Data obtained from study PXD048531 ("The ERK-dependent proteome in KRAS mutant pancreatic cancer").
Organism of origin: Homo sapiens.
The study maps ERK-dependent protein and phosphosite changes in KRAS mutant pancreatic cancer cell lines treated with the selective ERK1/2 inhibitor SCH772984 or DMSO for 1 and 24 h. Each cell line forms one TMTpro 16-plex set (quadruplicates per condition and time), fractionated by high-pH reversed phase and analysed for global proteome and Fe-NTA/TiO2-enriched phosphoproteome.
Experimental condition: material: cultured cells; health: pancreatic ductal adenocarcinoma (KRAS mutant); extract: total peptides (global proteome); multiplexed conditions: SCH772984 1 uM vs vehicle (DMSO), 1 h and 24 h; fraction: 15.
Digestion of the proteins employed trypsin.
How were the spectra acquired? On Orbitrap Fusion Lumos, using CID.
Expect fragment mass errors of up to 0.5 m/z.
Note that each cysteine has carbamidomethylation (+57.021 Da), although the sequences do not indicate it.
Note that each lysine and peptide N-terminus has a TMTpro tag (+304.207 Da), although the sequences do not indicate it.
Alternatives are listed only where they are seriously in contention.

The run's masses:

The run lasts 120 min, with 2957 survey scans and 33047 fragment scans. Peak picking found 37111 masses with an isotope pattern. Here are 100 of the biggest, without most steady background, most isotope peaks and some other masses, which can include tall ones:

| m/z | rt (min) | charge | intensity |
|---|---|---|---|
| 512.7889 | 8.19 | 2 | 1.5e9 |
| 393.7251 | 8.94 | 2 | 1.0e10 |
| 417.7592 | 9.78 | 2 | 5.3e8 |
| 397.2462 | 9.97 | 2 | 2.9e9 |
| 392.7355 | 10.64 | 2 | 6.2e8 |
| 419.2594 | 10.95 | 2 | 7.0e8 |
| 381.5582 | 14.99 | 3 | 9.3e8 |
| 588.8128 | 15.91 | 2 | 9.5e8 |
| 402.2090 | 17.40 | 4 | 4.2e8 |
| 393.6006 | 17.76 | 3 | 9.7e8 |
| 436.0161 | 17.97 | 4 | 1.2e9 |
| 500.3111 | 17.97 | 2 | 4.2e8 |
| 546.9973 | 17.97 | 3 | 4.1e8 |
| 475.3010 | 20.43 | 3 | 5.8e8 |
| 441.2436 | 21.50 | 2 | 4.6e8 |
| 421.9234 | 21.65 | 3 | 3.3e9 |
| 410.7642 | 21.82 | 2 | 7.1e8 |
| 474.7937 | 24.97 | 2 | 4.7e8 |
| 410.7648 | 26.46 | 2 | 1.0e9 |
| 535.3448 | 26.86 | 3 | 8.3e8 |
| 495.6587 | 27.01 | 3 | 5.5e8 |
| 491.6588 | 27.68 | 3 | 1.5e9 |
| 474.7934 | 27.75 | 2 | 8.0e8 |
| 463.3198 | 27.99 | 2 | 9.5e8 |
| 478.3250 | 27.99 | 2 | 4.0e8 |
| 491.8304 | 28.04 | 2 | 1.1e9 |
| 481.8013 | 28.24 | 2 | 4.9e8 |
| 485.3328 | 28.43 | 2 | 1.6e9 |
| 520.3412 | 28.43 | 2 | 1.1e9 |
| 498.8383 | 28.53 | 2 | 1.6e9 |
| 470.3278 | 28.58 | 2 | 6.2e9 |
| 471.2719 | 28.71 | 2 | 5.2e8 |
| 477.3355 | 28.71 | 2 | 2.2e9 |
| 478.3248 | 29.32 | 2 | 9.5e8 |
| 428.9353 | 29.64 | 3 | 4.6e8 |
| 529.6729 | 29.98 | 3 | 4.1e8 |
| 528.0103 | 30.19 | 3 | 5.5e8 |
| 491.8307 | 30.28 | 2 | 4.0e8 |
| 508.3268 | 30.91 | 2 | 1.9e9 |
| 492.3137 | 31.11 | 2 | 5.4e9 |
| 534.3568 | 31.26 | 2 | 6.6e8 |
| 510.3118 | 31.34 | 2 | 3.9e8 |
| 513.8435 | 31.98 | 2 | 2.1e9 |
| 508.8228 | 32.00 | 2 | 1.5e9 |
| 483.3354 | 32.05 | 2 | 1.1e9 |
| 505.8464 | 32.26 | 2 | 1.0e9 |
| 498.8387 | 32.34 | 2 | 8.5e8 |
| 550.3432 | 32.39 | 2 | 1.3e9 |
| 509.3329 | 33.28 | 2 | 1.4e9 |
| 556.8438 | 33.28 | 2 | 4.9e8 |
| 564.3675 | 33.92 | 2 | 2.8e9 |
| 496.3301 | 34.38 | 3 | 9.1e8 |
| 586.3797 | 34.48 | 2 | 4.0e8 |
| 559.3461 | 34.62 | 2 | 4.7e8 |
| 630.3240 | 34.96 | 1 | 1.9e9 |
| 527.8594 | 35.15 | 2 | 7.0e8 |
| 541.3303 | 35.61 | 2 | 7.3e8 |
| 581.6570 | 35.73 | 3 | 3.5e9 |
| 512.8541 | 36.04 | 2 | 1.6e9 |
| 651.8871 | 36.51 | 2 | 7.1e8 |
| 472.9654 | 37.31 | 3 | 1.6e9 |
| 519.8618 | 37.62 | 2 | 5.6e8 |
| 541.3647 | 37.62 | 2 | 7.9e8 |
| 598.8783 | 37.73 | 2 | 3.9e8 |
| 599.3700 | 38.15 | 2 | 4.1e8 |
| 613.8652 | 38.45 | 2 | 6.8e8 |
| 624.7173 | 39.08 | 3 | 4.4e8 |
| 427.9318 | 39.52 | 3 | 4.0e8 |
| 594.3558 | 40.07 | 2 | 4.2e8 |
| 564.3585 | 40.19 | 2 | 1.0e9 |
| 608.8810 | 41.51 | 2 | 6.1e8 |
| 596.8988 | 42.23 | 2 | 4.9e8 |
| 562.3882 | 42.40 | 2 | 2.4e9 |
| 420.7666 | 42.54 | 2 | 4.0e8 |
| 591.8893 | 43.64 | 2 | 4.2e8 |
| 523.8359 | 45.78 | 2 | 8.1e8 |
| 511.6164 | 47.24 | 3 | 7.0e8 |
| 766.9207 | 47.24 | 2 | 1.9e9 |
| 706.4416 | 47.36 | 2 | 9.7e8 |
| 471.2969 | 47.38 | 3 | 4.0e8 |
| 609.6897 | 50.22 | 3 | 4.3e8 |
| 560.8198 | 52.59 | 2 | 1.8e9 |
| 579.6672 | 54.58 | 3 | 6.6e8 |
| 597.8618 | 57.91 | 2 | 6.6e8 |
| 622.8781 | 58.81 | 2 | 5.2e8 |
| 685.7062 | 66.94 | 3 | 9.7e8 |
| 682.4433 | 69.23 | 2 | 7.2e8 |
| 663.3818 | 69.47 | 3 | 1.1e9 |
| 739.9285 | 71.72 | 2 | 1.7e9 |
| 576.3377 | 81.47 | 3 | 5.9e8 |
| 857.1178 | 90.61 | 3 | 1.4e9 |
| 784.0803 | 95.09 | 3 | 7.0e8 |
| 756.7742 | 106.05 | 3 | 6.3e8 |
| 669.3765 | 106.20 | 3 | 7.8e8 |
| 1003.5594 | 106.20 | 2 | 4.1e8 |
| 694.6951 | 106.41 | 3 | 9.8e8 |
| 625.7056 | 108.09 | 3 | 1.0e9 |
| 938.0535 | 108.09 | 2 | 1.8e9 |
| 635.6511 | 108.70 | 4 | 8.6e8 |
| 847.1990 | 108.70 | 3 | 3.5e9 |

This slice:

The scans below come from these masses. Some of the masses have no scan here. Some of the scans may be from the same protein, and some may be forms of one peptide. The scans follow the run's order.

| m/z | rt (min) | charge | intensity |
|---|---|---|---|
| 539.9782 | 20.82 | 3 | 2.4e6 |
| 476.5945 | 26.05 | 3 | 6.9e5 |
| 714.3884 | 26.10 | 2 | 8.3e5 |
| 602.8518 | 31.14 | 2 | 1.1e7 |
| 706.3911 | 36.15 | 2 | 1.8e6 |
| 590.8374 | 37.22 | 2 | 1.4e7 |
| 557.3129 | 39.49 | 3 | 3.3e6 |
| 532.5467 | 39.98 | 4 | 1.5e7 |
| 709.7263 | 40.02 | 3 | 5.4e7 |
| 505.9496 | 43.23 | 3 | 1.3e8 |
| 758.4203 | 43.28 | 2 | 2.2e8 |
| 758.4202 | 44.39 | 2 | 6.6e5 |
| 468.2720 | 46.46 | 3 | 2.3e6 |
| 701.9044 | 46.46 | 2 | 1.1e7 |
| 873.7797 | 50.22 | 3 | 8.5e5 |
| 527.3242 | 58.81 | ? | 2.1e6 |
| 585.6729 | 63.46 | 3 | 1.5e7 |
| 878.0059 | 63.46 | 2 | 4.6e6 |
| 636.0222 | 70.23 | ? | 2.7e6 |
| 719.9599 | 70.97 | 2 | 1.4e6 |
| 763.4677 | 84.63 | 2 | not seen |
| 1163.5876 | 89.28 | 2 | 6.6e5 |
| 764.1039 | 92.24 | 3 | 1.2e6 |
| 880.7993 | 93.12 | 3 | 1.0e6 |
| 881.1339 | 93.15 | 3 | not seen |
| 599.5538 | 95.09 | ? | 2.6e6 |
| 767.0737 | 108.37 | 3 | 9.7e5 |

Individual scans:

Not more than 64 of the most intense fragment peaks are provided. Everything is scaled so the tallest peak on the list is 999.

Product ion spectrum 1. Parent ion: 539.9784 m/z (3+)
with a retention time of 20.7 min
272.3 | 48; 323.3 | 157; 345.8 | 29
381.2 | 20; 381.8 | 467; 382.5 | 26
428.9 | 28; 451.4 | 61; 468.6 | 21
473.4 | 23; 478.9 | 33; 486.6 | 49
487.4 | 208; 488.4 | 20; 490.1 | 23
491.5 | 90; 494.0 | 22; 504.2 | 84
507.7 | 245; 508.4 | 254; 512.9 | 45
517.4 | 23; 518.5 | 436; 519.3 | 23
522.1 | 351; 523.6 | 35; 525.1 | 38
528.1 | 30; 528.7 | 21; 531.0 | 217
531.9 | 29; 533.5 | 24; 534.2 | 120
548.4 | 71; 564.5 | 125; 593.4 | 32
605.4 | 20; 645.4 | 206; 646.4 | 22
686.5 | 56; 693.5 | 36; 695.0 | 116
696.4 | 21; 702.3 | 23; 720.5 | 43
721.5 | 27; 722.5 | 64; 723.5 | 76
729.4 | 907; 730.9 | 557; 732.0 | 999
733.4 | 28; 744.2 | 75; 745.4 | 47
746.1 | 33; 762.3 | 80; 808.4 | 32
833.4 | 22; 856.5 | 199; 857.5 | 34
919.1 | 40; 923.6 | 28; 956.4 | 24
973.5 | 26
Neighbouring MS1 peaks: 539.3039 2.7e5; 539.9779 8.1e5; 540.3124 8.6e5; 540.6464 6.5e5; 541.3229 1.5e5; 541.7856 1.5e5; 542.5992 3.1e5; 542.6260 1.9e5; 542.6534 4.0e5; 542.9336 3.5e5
What each peak is: 381.8 b4²⁺, 487.4 b6²⁺, 645.4 y3, 856.5 y5, 323.3 y3²⁺, 564.5 y7²⁺, 534.2 p-H2O³⁺, 491.5 b2, 762.3 b4, 548.4 y2, 451.4 y1, 857.5 y5 isotope, 428.9 y5²⁺, 973.5 b6, 646.4 y3 isotope
Leading candidate: ADRDPNPPK, 99%
From: DNA-directed RNA polymerase III subunit RPC1 (POLR3A, O14802)

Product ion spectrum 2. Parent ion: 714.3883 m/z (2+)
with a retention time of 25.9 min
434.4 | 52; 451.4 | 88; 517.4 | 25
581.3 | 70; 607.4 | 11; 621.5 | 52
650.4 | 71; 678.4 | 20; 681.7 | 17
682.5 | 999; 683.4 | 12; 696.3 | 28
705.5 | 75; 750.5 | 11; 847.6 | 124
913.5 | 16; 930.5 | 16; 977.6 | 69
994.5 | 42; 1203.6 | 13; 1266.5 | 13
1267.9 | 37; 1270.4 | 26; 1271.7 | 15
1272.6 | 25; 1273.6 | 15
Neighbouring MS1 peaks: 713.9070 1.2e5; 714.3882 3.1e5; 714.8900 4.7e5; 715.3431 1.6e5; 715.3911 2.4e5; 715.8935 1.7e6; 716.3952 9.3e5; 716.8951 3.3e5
What each peak is: 847.6 y5, 451.4 y1, 705.5 p-H2O²⁺, 650.4 a3, 581.3 b2, 994.5 y6, 678.4 b3
Leading candidate: EM(ox)PPSDK, 95%
From: ATP-binding cassette sub-family F member 2 (ABCF2, Q9UG63)

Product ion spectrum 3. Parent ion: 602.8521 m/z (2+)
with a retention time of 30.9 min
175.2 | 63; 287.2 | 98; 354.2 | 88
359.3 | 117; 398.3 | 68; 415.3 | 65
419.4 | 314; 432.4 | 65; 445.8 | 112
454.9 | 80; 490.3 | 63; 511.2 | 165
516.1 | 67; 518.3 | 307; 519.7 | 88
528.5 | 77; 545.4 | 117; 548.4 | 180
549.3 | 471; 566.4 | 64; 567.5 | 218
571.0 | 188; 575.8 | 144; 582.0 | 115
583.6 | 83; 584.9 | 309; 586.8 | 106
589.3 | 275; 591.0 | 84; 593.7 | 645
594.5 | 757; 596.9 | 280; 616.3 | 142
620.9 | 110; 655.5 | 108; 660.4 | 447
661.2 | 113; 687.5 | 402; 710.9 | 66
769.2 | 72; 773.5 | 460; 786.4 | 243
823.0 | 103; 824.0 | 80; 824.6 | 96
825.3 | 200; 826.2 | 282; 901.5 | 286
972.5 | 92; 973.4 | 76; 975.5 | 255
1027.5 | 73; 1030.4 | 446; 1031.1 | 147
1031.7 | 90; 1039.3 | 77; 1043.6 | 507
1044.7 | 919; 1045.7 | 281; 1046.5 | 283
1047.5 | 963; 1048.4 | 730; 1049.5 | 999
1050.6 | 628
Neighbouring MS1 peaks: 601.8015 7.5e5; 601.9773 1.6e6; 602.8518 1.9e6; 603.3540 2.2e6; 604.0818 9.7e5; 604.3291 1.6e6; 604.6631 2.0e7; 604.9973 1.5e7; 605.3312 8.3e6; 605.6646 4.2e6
What each peak is: 593.7 p-H2O²⁺, 773.5 b5, 660.4 b4, 687.5 y6, 419.4 b1, 518.3 b2, 901.5 b6, 589.3 b3, 786.4 y7, 616.3 y5, 545.4 y4, 661.2 b4 isotope, 415.3 y3-NH3, 432.4 y3, 175.2 y1, 490.3 a2
Leading candidate: NVAALQER, 99%
From: GRIP1-associated protein 1 (GRIPAP1, Q4V328)

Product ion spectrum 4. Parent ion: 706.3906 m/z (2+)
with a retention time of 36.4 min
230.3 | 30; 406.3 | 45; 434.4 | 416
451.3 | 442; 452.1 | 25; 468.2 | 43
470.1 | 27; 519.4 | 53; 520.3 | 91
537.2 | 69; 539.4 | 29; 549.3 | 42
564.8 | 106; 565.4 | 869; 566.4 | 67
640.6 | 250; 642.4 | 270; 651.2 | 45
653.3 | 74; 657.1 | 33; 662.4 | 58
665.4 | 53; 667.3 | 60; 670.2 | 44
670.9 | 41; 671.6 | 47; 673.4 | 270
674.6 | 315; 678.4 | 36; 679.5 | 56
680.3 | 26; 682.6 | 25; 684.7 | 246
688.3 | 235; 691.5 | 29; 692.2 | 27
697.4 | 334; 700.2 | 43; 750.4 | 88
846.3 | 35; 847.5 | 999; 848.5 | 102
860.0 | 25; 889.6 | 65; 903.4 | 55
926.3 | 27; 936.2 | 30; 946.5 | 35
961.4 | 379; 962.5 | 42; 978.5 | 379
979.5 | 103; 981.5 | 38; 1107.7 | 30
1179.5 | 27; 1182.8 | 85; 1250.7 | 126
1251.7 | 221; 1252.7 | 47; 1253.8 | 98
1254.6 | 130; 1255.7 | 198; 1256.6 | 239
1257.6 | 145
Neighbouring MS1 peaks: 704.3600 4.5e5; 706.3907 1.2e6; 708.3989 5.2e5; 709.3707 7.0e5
Compared with scan 2, the neutral mass is about 16.00 Da lighter. Recurring here: scan 2's y1 and y5. Shifted by that mass: that scan's b2 to 565.4, b3 to 662.4, y6 to 978.5.
What each peak is: 847.5 y5, 565.4 b2, 451.3 y1, 434.4 b1, 961.4 b6, 978.5 y6, 697.4 p-H2O²⁺, 979.5 y6 isotope, 848.5 y5 isotope, 750.4 y4, 653.3 y3, 537.2 a2, 566.4 y2, 662.4 b3, 406.3 a1, 962.5 b6 isotope, 549.3 y2-NH3, 846.3 b5
Leading candidate: EMPPSDK, 98%
From: ATP-binding cassette sub-family F member 2 (ABCF2, Q9UG63)

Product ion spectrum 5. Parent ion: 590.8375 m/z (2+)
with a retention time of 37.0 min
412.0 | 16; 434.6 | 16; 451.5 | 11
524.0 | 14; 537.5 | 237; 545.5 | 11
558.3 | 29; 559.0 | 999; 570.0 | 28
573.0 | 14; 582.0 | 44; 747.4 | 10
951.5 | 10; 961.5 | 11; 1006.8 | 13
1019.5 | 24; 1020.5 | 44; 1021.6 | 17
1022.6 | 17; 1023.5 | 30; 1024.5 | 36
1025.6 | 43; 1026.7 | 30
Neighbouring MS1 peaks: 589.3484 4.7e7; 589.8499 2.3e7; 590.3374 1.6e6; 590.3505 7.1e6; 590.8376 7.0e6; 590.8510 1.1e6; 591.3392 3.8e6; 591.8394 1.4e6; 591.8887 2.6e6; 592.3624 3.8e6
What each peak is: 582.0 p-H2O²⁺
Leading candidate: EIQM(ox)LAR, 40%
From: ATP-dependent RNA helicase DDX3X (DDX3X, O00571) (or a close relative), if the peptide is right

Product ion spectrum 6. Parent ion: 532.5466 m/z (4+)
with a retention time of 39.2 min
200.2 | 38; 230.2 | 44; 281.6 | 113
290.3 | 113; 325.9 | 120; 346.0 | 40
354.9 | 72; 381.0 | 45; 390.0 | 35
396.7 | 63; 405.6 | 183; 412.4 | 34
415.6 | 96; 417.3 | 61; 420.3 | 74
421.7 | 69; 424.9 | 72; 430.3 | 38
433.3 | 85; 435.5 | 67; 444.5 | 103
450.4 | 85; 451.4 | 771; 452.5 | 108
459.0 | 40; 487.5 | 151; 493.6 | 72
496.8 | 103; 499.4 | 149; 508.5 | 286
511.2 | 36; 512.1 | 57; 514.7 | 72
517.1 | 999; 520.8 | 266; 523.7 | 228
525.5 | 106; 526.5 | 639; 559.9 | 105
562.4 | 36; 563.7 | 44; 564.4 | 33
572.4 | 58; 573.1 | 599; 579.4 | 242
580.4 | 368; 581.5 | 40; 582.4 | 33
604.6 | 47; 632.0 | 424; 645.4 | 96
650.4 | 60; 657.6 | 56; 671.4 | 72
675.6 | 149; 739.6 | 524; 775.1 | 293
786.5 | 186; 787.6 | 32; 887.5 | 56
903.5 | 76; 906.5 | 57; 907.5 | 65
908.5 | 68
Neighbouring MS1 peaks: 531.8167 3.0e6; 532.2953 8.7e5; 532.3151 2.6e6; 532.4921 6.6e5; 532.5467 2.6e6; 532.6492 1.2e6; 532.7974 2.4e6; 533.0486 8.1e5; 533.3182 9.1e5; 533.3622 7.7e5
What each peak is: 451.4 y1, 526.5 y7²⁺, 739.6 b11²⁺, 632.0 b9²⁺, 775.1 b12²⁺, 579.4 y2, 675.6 b10²⁺, 325.9 y3²⁺, 290.3 y2²⁺, 452.5 y1 isotope, 433.3 y1-H2O or y5²⁺, 671.4 b3-H2O, 650.4 y3, 564.4 a2
Leading candidate: MRPGVACSVSQAQK, 99%
From: Large ribosomal subunit protein uL6 (RPL9, P32969)

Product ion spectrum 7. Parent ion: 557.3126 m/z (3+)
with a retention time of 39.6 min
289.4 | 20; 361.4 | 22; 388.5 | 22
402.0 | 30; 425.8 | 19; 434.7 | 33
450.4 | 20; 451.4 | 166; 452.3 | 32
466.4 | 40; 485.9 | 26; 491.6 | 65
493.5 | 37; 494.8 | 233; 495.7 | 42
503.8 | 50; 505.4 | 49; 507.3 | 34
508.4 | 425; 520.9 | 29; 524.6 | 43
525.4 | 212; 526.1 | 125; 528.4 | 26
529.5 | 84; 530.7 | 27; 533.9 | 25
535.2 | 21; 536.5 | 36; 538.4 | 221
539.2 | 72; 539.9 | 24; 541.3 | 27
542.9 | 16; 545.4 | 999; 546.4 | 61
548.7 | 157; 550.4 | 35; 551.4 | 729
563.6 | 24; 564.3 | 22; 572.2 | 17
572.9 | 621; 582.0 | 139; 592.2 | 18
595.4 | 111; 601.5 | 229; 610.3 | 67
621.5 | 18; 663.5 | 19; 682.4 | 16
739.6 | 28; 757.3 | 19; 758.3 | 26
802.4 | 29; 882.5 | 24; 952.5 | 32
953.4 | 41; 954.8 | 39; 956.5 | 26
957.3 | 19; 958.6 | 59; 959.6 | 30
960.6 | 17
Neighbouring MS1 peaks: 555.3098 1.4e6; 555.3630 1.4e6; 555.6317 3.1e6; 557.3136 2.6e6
What each peak is: 551.4 p-H2O³⁺, 572.9 b9-H2O²⁺, 508.4 y2, 494.8 b7²⁺, 601.5 b10-H2O²⁺, 538.4 b8²⁺, 451.4 y1, 582.0 b9²⁺, 526.1 y8-H2O²⁺ or y8-NH3²⁺, 595.4 y3, 529.5 b8-H2O²⁺, 505.4 b2, 452.3 y1 isotope, 802.4 b5, 739.6 y5
Leading candidate: SLPAEEGSSGK, 99%
From: G patch domain-containing protein 8 (GPATCH8, Q9UKJ3)

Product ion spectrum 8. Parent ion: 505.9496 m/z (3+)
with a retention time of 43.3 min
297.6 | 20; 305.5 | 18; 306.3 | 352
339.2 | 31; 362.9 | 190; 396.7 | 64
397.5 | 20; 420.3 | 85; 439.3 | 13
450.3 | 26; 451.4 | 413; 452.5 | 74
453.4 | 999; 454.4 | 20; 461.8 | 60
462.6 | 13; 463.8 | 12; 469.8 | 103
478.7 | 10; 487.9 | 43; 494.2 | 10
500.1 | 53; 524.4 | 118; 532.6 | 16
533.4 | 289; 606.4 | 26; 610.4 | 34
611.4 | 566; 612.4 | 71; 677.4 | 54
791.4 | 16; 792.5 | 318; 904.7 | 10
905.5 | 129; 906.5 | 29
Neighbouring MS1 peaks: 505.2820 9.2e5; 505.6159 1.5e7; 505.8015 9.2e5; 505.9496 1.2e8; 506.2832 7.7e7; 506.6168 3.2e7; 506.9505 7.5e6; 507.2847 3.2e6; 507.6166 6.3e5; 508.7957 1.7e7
What each peak is: 453.4 b6²⁺, 611.4 y2, 451.4 y1, 306.3 y2²⁺, 792.5 b5, 533.4 b7²⁺, 362.9 y3²⁺, 905.5 b6, 524.4 b7-H2O²⁺, 420.3 y4²⁺, 452.5 y1 isotope, 612.4 y2 isotope, 396.7 b5²⁺, 677.4 b4, 500.1 p-H2O³⁺, 339.2 b4²⁺, 906.5 b6 isotope, 606.4 b3
Leading candidate: TEAADLCK, 99%
From: CD44 antigen (CD44, P16070)

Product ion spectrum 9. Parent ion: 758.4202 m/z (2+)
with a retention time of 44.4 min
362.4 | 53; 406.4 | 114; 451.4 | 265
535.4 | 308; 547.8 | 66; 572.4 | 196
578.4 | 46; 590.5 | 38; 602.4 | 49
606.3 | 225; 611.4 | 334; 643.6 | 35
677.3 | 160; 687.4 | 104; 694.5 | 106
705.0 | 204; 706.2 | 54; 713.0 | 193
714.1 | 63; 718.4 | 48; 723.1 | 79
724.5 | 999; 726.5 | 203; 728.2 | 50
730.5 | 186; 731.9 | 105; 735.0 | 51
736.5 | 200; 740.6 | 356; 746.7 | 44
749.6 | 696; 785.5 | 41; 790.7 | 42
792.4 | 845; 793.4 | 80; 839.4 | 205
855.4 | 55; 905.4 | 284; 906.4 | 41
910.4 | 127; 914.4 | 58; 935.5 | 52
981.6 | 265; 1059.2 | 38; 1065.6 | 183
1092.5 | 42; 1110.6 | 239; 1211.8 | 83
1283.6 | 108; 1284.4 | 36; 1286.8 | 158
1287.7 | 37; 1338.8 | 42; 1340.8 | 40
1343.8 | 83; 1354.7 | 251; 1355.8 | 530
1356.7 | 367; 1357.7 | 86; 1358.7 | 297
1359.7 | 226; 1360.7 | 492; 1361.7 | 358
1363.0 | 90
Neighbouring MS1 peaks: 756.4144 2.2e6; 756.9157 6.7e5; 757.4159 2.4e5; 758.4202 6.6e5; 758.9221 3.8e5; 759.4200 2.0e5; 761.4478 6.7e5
The same neutral mass as scan 8, at another charge. The peaks in common include that scan's b3, b4, b5, b6, y1 and y2.
What each peak is: 724.5 y3, 792.4 b5, 749.6 p-H2O²⁺, 611.4 y2, 535.4 b2, 905.4 b6, 981.6 y6, 451.4 y1, 1110.6 y7, 606.3 b3, 839.4 y4, 1065.6 b7, 677.3 b4, 910.4 y5, 406.4 b1, 793.4 b5 isotope, 578.4 a3, 1092.5 y7-H2O, 906.4 b6 isotope
Leading candidate: TEAADLCK, 99%
From: CD44 antigen (CD44, P16070)

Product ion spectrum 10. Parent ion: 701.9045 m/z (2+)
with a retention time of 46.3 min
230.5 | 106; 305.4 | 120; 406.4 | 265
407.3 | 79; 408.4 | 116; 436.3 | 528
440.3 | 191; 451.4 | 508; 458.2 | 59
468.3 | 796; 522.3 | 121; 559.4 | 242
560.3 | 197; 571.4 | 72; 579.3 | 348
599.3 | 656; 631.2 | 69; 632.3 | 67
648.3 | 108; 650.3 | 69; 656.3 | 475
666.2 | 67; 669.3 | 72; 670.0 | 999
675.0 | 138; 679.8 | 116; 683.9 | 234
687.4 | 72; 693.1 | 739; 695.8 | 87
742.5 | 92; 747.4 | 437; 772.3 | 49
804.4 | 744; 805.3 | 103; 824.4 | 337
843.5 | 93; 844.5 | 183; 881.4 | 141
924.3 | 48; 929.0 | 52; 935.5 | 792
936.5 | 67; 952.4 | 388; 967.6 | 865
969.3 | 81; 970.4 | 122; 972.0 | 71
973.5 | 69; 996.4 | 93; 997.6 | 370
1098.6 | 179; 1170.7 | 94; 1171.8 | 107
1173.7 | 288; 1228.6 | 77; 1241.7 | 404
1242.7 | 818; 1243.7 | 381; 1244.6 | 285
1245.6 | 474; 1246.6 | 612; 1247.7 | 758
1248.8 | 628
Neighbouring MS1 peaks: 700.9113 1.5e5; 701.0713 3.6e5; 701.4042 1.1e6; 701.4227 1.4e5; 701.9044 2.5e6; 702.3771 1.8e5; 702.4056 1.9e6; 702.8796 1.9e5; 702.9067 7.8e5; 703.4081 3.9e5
What each peak is: 468.3 b1 or y7²⁺, 935.5 y7, 804.4 y6, 693.1 p-H2O²⁺, 599.3 b2, 451.4 y1, 656.3 b3, 747.4 y5, 952.4 b7, 579.3 y3, 824.4 b5, 440.3 a1, 881.4 b6, 522.3 y2, 805.3 y6 isotope, 571.4 a2, 650.3 y4, 936.5 y7 isotope
Leading candidate: YMGPAGAK, 99%
From: DNA mismatch repair protein Msh2 (MSH2, P43246)

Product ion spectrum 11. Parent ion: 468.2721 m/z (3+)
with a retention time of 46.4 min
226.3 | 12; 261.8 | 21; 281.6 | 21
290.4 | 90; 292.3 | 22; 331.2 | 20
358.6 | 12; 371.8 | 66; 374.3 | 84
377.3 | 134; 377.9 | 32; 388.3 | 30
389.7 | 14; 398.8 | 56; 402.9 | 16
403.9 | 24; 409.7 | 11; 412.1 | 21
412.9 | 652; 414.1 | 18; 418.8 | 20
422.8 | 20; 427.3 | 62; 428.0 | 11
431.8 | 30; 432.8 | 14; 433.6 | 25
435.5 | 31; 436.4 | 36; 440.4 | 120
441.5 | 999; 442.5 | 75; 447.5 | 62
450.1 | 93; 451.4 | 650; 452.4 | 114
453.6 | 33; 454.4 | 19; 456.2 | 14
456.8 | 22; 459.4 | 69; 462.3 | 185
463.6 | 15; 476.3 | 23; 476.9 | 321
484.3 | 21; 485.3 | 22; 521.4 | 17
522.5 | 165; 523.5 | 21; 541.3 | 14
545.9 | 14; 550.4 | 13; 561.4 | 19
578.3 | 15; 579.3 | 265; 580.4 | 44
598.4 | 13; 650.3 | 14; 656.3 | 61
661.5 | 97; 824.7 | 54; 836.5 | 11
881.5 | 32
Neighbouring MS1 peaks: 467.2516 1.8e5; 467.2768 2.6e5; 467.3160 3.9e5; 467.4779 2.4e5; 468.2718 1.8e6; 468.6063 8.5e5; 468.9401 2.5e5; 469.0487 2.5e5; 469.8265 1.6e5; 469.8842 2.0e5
The same neutral mass as scan 10, at another charge and at about the same time. The peaks in common include that scan's b3, b6, y1, y2 and y3.
What each peak is: 441.5 b6²⁺, 412.9 b5²⁺, 451.4 y1, 476.9 b7²⁺, 579.3 y3, 462.3 p-H2O³⁺, 522.5 y2, 377.3 b4²⁺, 440.4 a1, 452.4 y1 isotope, 290.4 y3²⁺, 374.3 y5²⁺, 656.3 b3, 580.4 y3 isotope, 881.5 b6, 261.8 y2²⁺, 523.5 y2 isotope
Leading candidate: YMGPAGAK, 99%
From: DNA mismatch repair protein Msh2 (MSH2, P43246)

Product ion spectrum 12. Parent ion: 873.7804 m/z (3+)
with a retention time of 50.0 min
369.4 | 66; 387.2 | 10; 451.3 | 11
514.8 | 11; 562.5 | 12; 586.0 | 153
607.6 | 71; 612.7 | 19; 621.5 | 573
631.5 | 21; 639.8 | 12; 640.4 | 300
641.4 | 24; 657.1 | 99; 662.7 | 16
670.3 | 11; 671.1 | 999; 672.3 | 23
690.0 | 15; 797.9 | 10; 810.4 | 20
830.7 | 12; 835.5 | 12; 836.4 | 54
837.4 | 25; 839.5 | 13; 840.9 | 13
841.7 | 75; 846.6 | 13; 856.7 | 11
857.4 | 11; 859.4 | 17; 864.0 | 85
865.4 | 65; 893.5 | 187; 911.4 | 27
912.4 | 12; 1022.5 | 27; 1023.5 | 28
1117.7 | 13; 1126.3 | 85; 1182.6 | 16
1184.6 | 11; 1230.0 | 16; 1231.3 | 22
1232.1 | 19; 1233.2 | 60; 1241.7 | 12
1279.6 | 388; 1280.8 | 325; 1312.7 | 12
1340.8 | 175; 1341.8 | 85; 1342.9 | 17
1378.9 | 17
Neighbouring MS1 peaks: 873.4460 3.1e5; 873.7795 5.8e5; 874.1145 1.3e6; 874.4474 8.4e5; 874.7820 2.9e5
What each peak is: 671.1 b11²⁺, 621.5 b10²⁺, 1279.6 y12, 1280.8 y12 isotope, 640.4 y12²⁺, 893.5 y9, 1340.8 b11, 586.0 b9²⁺, 864.0 b14²⁺, 1126.3 b20²⁺, 1341.8 b11 isotope, 369.4 y3, 836.4 y8, 1022.5 y10, 837.4 y8 isotope, 631.5 y12-H2O²⁺, 1182.6 y11
Leading candidate: RPGGSSPLNAVPCEGPPGSEPPR, 90%
From: Protein PRRC2A (PRRC2A, P48634)

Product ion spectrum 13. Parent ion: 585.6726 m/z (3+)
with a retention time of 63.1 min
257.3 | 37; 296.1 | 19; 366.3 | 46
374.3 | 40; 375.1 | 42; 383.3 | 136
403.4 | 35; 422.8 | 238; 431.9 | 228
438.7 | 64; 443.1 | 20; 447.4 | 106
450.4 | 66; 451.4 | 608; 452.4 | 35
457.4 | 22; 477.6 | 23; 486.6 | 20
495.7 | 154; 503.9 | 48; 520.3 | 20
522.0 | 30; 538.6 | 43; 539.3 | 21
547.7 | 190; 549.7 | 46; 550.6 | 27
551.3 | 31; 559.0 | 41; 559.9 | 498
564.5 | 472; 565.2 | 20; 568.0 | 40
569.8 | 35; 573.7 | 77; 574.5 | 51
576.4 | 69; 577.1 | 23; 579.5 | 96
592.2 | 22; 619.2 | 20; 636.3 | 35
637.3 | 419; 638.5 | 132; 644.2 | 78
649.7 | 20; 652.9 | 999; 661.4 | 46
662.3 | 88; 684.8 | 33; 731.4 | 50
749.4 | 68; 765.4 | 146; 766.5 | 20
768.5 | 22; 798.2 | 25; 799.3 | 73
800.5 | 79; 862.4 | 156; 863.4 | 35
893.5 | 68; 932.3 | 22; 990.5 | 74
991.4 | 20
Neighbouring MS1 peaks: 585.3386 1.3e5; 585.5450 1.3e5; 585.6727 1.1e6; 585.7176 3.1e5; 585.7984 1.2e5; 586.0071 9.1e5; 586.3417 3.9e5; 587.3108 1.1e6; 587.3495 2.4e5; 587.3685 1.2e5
What each peak is: 652.9 b9²⁺, 451.4 y1, 559.9 b8²⁺, 637.3 y2, 422.8 b6-H2O²⁺, 431.9 b6²⁺, 547.7 y6²⁺, 862.4 b6, 495.7 b7²⁺, 765.4 y3, 383.3 y3²⁺, 447.4 y4²⁺, 579.5 p-H2O³⁺, 662.3 b4, 990.5 b7, 893.5 y4, 749.4 b5, 503.9 y5²⁺, 375.1 b5²⁺, 452.4 y1 isotope, 863.4 b6 isotope, 991.4 b7 isotope, 766.5 y3 isotope, 520.3 b2
Leading candidate: NTAASLQQWK, 99%
From: Survival motor neuron protein (SMN1, Q16637)

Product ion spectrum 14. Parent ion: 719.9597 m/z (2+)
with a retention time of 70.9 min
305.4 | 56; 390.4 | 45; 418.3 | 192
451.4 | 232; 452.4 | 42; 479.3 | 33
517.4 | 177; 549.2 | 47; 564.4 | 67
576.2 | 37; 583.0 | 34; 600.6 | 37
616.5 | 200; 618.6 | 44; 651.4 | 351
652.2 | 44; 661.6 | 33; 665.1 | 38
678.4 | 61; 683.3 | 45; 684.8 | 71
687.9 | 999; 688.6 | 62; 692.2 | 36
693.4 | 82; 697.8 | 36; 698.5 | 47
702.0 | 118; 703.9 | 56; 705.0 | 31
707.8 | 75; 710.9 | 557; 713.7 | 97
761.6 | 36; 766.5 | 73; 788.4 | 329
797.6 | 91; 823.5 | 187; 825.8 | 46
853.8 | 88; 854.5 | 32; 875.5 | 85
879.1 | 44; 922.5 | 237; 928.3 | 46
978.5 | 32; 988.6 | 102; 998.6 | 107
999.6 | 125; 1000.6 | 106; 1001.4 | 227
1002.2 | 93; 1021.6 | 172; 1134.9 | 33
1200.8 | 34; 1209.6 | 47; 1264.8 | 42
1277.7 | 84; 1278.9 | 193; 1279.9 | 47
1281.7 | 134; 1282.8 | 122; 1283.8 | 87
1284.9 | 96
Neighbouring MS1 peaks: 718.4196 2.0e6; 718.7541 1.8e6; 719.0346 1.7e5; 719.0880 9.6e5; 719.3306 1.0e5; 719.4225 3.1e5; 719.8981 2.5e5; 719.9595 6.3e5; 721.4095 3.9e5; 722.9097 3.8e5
What each peak is: 710.9 p-H2O²⁺, 651.4 y3, 788.4 b5, 922.5 y6, 451.4 y1, 616.5 b3, 418.3 b1, 823.5 y5, 517.4 b2, 1021.6 y7, 988.6 b7, 875.5 b6, 766.5 y4, 564.4 y2, 390.4 a1, 652.2 y3 isotope, 452.4 y1 isotope
Leading candidate: LVVGDSLK, 99%
From: Protein PRRC2A (PRRC2A, P48634)

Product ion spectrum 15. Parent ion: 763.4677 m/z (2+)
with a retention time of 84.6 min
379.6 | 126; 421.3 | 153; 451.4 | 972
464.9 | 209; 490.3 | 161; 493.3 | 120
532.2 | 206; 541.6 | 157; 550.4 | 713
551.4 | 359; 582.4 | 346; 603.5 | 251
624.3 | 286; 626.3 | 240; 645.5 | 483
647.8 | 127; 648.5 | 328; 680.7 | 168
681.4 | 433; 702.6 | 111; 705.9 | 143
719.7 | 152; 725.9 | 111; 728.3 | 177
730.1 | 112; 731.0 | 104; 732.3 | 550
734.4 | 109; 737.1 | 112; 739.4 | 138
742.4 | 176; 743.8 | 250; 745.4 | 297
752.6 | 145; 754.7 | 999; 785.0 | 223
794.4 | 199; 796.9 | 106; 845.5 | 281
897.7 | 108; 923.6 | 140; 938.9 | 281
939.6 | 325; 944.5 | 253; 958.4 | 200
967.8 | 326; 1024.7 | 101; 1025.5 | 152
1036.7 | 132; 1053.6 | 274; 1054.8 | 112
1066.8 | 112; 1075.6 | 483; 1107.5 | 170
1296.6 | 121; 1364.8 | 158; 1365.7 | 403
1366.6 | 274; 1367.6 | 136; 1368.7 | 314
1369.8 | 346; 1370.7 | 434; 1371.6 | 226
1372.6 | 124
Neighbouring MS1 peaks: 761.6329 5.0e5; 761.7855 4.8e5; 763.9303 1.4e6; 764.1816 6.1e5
What each peak is: 754.7 p-H2O²⁺, 451.4 y1, 732.3 b4, 1075.6 b7, 681.4 y3, 582.4 y2, 845.5 b5, 944.5 b6, 794.4 y4, 1107.5 y7, 490.3 b2, 923.6 y5, 1036.7 y6
Leading candidate: NALEIVMK, 99%
From: Protein strawberry notch homolog 1 (SBNO1, A3KN83)

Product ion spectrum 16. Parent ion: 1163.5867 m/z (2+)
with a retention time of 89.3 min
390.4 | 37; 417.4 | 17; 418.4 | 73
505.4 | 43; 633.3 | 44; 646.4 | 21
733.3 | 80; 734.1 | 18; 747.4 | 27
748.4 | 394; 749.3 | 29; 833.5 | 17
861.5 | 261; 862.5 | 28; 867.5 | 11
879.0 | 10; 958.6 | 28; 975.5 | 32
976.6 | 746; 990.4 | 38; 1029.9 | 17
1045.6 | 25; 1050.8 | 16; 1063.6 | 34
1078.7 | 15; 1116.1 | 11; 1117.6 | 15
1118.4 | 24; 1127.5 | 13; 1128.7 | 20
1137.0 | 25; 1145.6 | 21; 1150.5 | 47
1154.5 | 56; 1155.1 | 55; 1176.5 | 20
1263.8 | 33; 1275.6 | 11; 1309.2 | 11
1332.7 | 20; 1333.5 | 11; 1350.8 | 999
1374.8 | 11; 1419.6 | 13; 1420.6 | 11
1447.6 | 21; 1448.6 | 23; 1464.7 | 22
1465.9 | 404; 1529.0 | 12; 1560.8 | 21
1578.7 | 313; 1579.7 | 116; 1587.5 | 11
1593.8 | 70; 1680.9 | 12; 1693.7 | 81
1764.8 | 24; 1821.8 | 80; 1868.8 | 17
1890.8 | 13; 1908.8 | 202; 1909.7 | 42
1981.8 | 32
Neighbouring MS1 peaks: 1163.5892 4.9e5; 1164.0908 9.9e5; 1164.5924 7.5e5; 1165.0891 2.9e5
What each peak is: no assignments
Leading candidate: no peptide assigned

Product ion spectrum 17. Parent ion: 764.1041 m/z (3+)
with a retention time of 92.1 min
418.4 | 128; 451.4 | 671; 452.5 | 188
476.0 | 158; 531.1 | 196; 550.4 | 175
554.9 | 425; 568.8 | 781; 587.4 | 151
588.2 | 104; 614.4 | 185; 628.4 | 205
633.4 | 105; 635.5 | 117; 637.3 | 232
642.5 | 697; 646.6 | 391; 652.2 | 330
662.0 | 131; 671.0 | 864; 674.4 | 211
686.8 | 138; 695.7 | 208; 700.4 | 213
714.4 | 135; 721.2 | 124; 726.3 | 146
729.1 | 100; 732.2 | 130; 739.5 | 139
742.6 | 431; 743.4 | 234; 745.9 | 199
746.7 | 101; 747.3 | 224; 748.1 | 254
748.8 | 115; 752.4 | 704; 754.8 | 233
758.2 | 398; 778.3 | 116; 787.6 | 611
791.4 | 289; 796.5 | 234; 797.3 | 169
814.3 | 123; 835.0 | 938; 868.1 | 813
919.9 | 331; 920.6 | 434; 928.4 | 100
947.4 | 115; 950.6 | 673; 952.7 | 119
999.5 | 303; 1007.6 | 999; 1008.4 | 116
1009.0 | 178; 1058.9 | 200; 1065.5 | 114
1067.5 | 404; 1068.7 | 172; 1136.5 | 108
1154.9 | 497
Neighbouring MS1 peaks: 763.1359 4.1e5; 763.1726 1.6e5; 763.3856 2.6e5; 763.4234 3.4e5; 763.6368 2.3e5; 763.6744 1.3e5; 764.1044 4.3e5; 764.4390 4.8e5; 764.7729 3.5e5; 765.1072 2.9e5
What each peak is: 1007.6 y10, 671.0 b9²⁺, 568.8 b7²⁺, 752.4 y14²⁺, 642.5 b8²⁺, 950.6 y9, 787.6 b4, 1154.9 y11, 758.2 p-H2O³⁺, 646.6 y12²⁺, 999.5 b6, 748.1 b11²⁺, 796.5 y7 or b12²⁺, 674.4 b3, 1058.9 b17²⁺, 476.0 y9²⁺, 418.4 b1, 952.7 b15²⁺, 1136.5 b7
Leading candidate: IQQLPDHFGPGPVNVVLR, 99%
From: Sex comb on midleg-like protein 2 (SCML2, Q9UQR0)

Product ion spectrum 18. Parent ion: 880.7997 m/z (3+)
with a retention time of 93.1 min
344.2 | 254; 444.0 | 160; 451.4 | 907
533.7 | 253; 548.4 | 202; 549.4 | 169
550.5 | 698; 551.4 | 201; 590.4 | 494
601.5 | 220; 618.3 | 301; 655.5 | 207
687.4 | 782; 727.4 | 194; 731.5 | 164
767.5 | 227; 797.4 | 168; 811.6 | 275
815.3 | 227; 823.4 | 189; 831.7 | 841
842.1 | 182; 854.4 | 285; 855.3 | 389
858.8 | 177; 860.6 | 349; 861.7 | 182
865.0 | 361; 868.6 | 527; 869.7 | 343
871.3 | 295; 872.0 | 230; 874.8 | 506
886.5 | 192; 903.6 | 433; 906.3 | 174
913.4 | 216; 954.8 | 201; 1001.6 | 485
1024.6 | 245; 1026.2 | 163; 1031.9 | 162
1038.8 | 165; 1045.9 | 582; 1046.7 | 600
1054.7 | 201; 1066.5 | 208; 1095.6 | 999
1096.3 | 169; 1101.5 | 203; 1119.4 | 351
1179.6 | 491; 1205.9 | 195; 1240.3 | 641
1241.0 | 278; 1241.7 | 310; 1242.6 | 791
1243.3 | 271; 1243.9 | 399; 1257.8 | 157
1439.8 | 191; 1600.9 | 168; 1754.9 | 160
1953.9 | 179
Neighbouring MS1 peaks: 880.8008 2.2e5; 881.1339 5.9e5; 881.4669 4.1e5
What each peak is: 1095.6 b17²⁺, 451.4 y1, 687.4 y3 or b4, 550.5 y2, 1045.9 b16²⁺, 868.6 y5-H2O, 874.8 p-H2O³⁺, 590.4 b3, 1179.6 b8, 1001.6 y6, 903.6 b6, 1119.4 y17²⁺, 811.6 b12-H2O²⁺, 344.2 y3²⁺ or b4²⁺, 815.3 y4, 601.5 y8²⁺, 913.4 b14²⁺, 1066.5 b7, 1054.7 y16²⁺, 551.4 y2 isotope, 886.5 y5, 1439.8 b10, 1953.9 b15 or y14, 797.4 y4-H2O, 731.5 y10²⁺, 1026.2 y15²⁺, 444.0 y5²⁺, 1754.9 b13
Leading candidate: VEGPSEYIMETVDAQHVK, 99%
From: SH2B adapter protein 1 (SH2B1, Q9NRF2)

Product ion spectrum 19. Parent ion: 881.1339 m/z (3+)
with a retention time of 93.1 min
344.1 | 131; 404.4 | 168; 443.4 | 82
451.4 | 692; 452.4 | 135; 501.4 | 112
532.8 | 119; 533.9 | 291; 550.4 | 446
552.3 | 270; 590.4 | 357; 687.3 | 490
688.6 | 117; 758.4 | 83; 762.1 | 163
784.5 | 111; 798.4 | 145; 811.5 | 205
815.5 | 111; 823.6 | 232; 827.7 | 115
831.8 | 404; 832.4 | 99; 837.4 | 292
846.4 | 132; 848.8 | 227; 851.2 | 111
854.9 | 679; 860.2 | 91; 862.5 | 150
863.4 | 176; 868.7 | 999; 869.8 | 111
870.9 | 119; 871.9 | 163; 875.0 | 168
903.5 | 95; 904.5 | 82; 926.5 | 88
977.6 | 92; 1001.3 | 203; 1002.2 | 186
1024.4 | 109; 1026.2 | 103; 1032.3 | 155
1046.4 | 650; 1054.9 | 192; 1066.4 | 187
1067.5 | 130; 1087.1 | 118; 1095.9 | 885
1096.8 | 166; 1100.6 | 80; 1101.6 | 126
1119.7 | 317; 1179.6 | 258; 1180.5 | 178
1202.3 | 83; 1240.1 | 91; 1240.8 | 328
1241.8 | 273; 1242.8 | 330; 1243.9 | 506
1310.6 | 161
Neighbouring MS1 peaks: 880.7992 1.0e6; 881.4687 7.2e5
What each peak is: 1095.9 b17²⁺, 451.4 y1, 1046.4 b16²⁺, 687.3 y3 or b4, 550.4 y2, 590.4 b3, 1179.6 b8, 811.5 b12-H2O²⁺, 1054.9 y16²⁺, 1066.4 b7, 1180.5 b8 isotope, 875.0 p-H2O³⁺, 762.1 b11-H2O²⁺, 1310.6 b9, 798.4 y4-NH3, 452.4 y1 isotope, 1067.5 b7 isotope, 501.4 y6²⁺, 815.5 y4, 1026.2 y15²⁺, 903.5 b6, 977.6 y14²⁺ or b15²⁺, 1100.6 y7
Leading candidate: VEGPSEYIMETVDAQHVK as its M+1 isotope, 99%
From: SH2B adapter protein 1 (SH2B1, Q9NRF2)

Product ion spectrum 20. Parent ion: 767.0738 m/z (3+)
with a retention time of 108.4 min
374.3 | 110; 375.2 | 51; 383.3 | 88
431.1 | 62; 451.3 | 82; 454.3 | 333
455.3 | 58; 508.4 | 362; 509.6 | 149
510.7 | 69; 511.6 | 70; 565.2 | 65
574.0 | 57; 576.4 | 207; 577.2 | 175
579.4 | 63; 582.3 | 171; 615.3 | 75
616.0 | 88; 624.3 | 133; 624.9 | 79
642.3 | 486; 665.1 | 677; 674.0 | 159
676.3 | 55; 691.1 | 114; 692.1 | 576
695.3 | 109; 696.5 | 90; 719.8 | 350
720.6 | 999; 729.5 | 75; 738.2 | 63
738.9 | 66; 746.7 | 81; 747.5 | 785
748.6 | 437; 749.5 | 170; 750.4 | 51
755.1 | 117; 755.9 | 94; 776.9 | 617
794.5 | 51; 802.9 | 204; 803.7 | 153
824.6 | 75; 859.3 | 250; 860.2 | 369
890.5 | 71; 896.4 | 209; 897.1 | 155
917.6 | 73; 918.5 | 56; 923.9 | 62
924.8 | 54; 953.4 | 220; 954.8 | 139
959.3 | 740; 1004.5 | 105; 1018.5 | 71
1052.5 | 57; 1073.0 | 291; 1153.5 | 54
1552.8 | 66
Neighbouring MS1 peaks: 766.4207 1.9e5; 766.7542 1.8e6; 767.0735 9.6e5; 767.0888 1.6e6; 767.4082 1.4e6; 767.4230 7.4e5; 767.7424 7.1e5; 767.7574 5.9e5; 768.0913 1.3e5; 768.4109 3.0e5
What each peak is: 959.3 b14²⁺, 665.1 b9-H2O²⁺, 454.3 y4, 1073.0 b16²⁺, 859.3 b12²⁺, 953.4 y8, 802.9 b11²⁺, 582.3 y5, 674.0 b9²⁺, 624.3 b8²⁺, 695.3 y6, 383.3 y3, 615.3 b8-H2O²⁺, 729.5 b10-H2O²⁺, 824.6 y7, 890.5 b5, 1018.5 b6, 455.3 y4 isotope, 1052.5 y9, 676.3 b3, 1153.5 y10
Leading candidate: ELETLQQTVEELQAQVH, 90%
From: GRIP1-associated protein 1 (GRIPAP1, Q4V328)

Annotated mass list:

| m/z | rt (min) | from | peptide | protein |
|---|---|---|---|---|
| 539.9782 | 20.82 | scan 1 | ADRDPNPPK | POLR3A |
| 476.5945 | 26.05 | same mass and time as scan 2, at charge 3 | EM(ox)PPSDK | ABCF2 |
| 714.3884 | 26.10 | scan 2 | EM(ox)PPSDK | ABCF2 |
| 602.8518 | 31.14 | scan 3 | NVAALQER | GRIPAP1 |
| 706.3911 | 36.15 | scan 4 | EMPPSDK | ABCF2 |
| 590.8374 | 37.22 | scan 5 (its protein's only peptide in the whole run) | EIQM(ox)LAR (only a guess) | DDX3X (or a close relative), if the peptide is right (rests on one peptide) |
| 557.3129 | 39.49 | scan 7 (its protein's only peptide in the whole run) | SLPAEEGSSGK | GPATCH8 (rests on one peptide) |
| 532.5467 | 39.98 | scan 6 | MRPGVACSVSQAQK | RPL9 |
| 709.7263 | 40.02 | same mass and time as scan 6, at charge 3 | MRPGVACSVSQAQK | RPL9 |
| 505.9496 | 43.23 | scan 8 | TEAADLCK | CD44 |
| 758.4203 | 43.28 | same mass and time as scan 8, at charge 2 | TEAADLCK | CD44 |
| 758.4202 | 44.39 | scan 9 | TEAADLCK | CD44 |
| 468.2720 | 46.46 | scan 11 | YMGPAGAK | MSH2 |
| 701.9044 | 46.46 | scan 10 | YMGPAGAK | MSH2 |
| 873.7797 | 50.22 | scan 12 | RPGGSSPLNAVPCEGPPGSEPPR | PRRC2A |
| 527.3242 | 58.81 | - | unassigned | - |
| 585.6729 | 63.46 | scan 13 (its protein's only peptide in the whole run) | NTAASLQQWK | SMN1 (rests on one peptide) |
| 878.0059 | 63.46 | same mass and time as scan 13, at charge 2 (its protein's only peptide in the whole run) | NTAASLQQWK | SMN1 (rests on one peptide) |
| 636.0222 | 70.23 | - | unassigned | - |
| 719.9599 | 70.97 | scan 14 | LVVGDSLK | PRRC2A |
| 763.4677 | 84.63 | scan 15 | NALEIVMK | SBNO1 |
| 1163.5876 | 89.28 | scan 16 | unassigned | - |
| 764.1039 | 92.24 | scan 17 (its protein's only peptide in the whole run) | IQQLPDHFGPGPVNVVLR | SCML2 (rests on one peptide) |
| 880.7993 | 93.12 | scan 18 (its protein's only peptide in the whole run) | VEGPSEYIMETVDAQHVK | SH2B1 (rests on one peptide) |
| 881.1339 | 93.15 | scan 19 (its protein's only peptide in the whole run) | VEGPSEYIMETVDAQHVK as its M+1 isotope | SH2B1 (rests on one peptide) |
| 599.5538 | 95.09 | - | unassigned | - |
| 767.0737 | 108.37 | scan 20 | ELETLQQTVEELQAQVH | GRIPAP1 |

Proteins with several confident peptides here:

- Scans 3 and 20: 2 peptides of GRIP1-associated protein 1 (GRIPAP1, Q4V328). These scans cover residues 150-157 and 500-516 of its 841 residues.
- Scans 12 and 14: 2 peptides of Protein PRRC2A (PRRC2A, P48634). These scans cover residues 1686-1708 and 1773-1780 of its 2157 residues.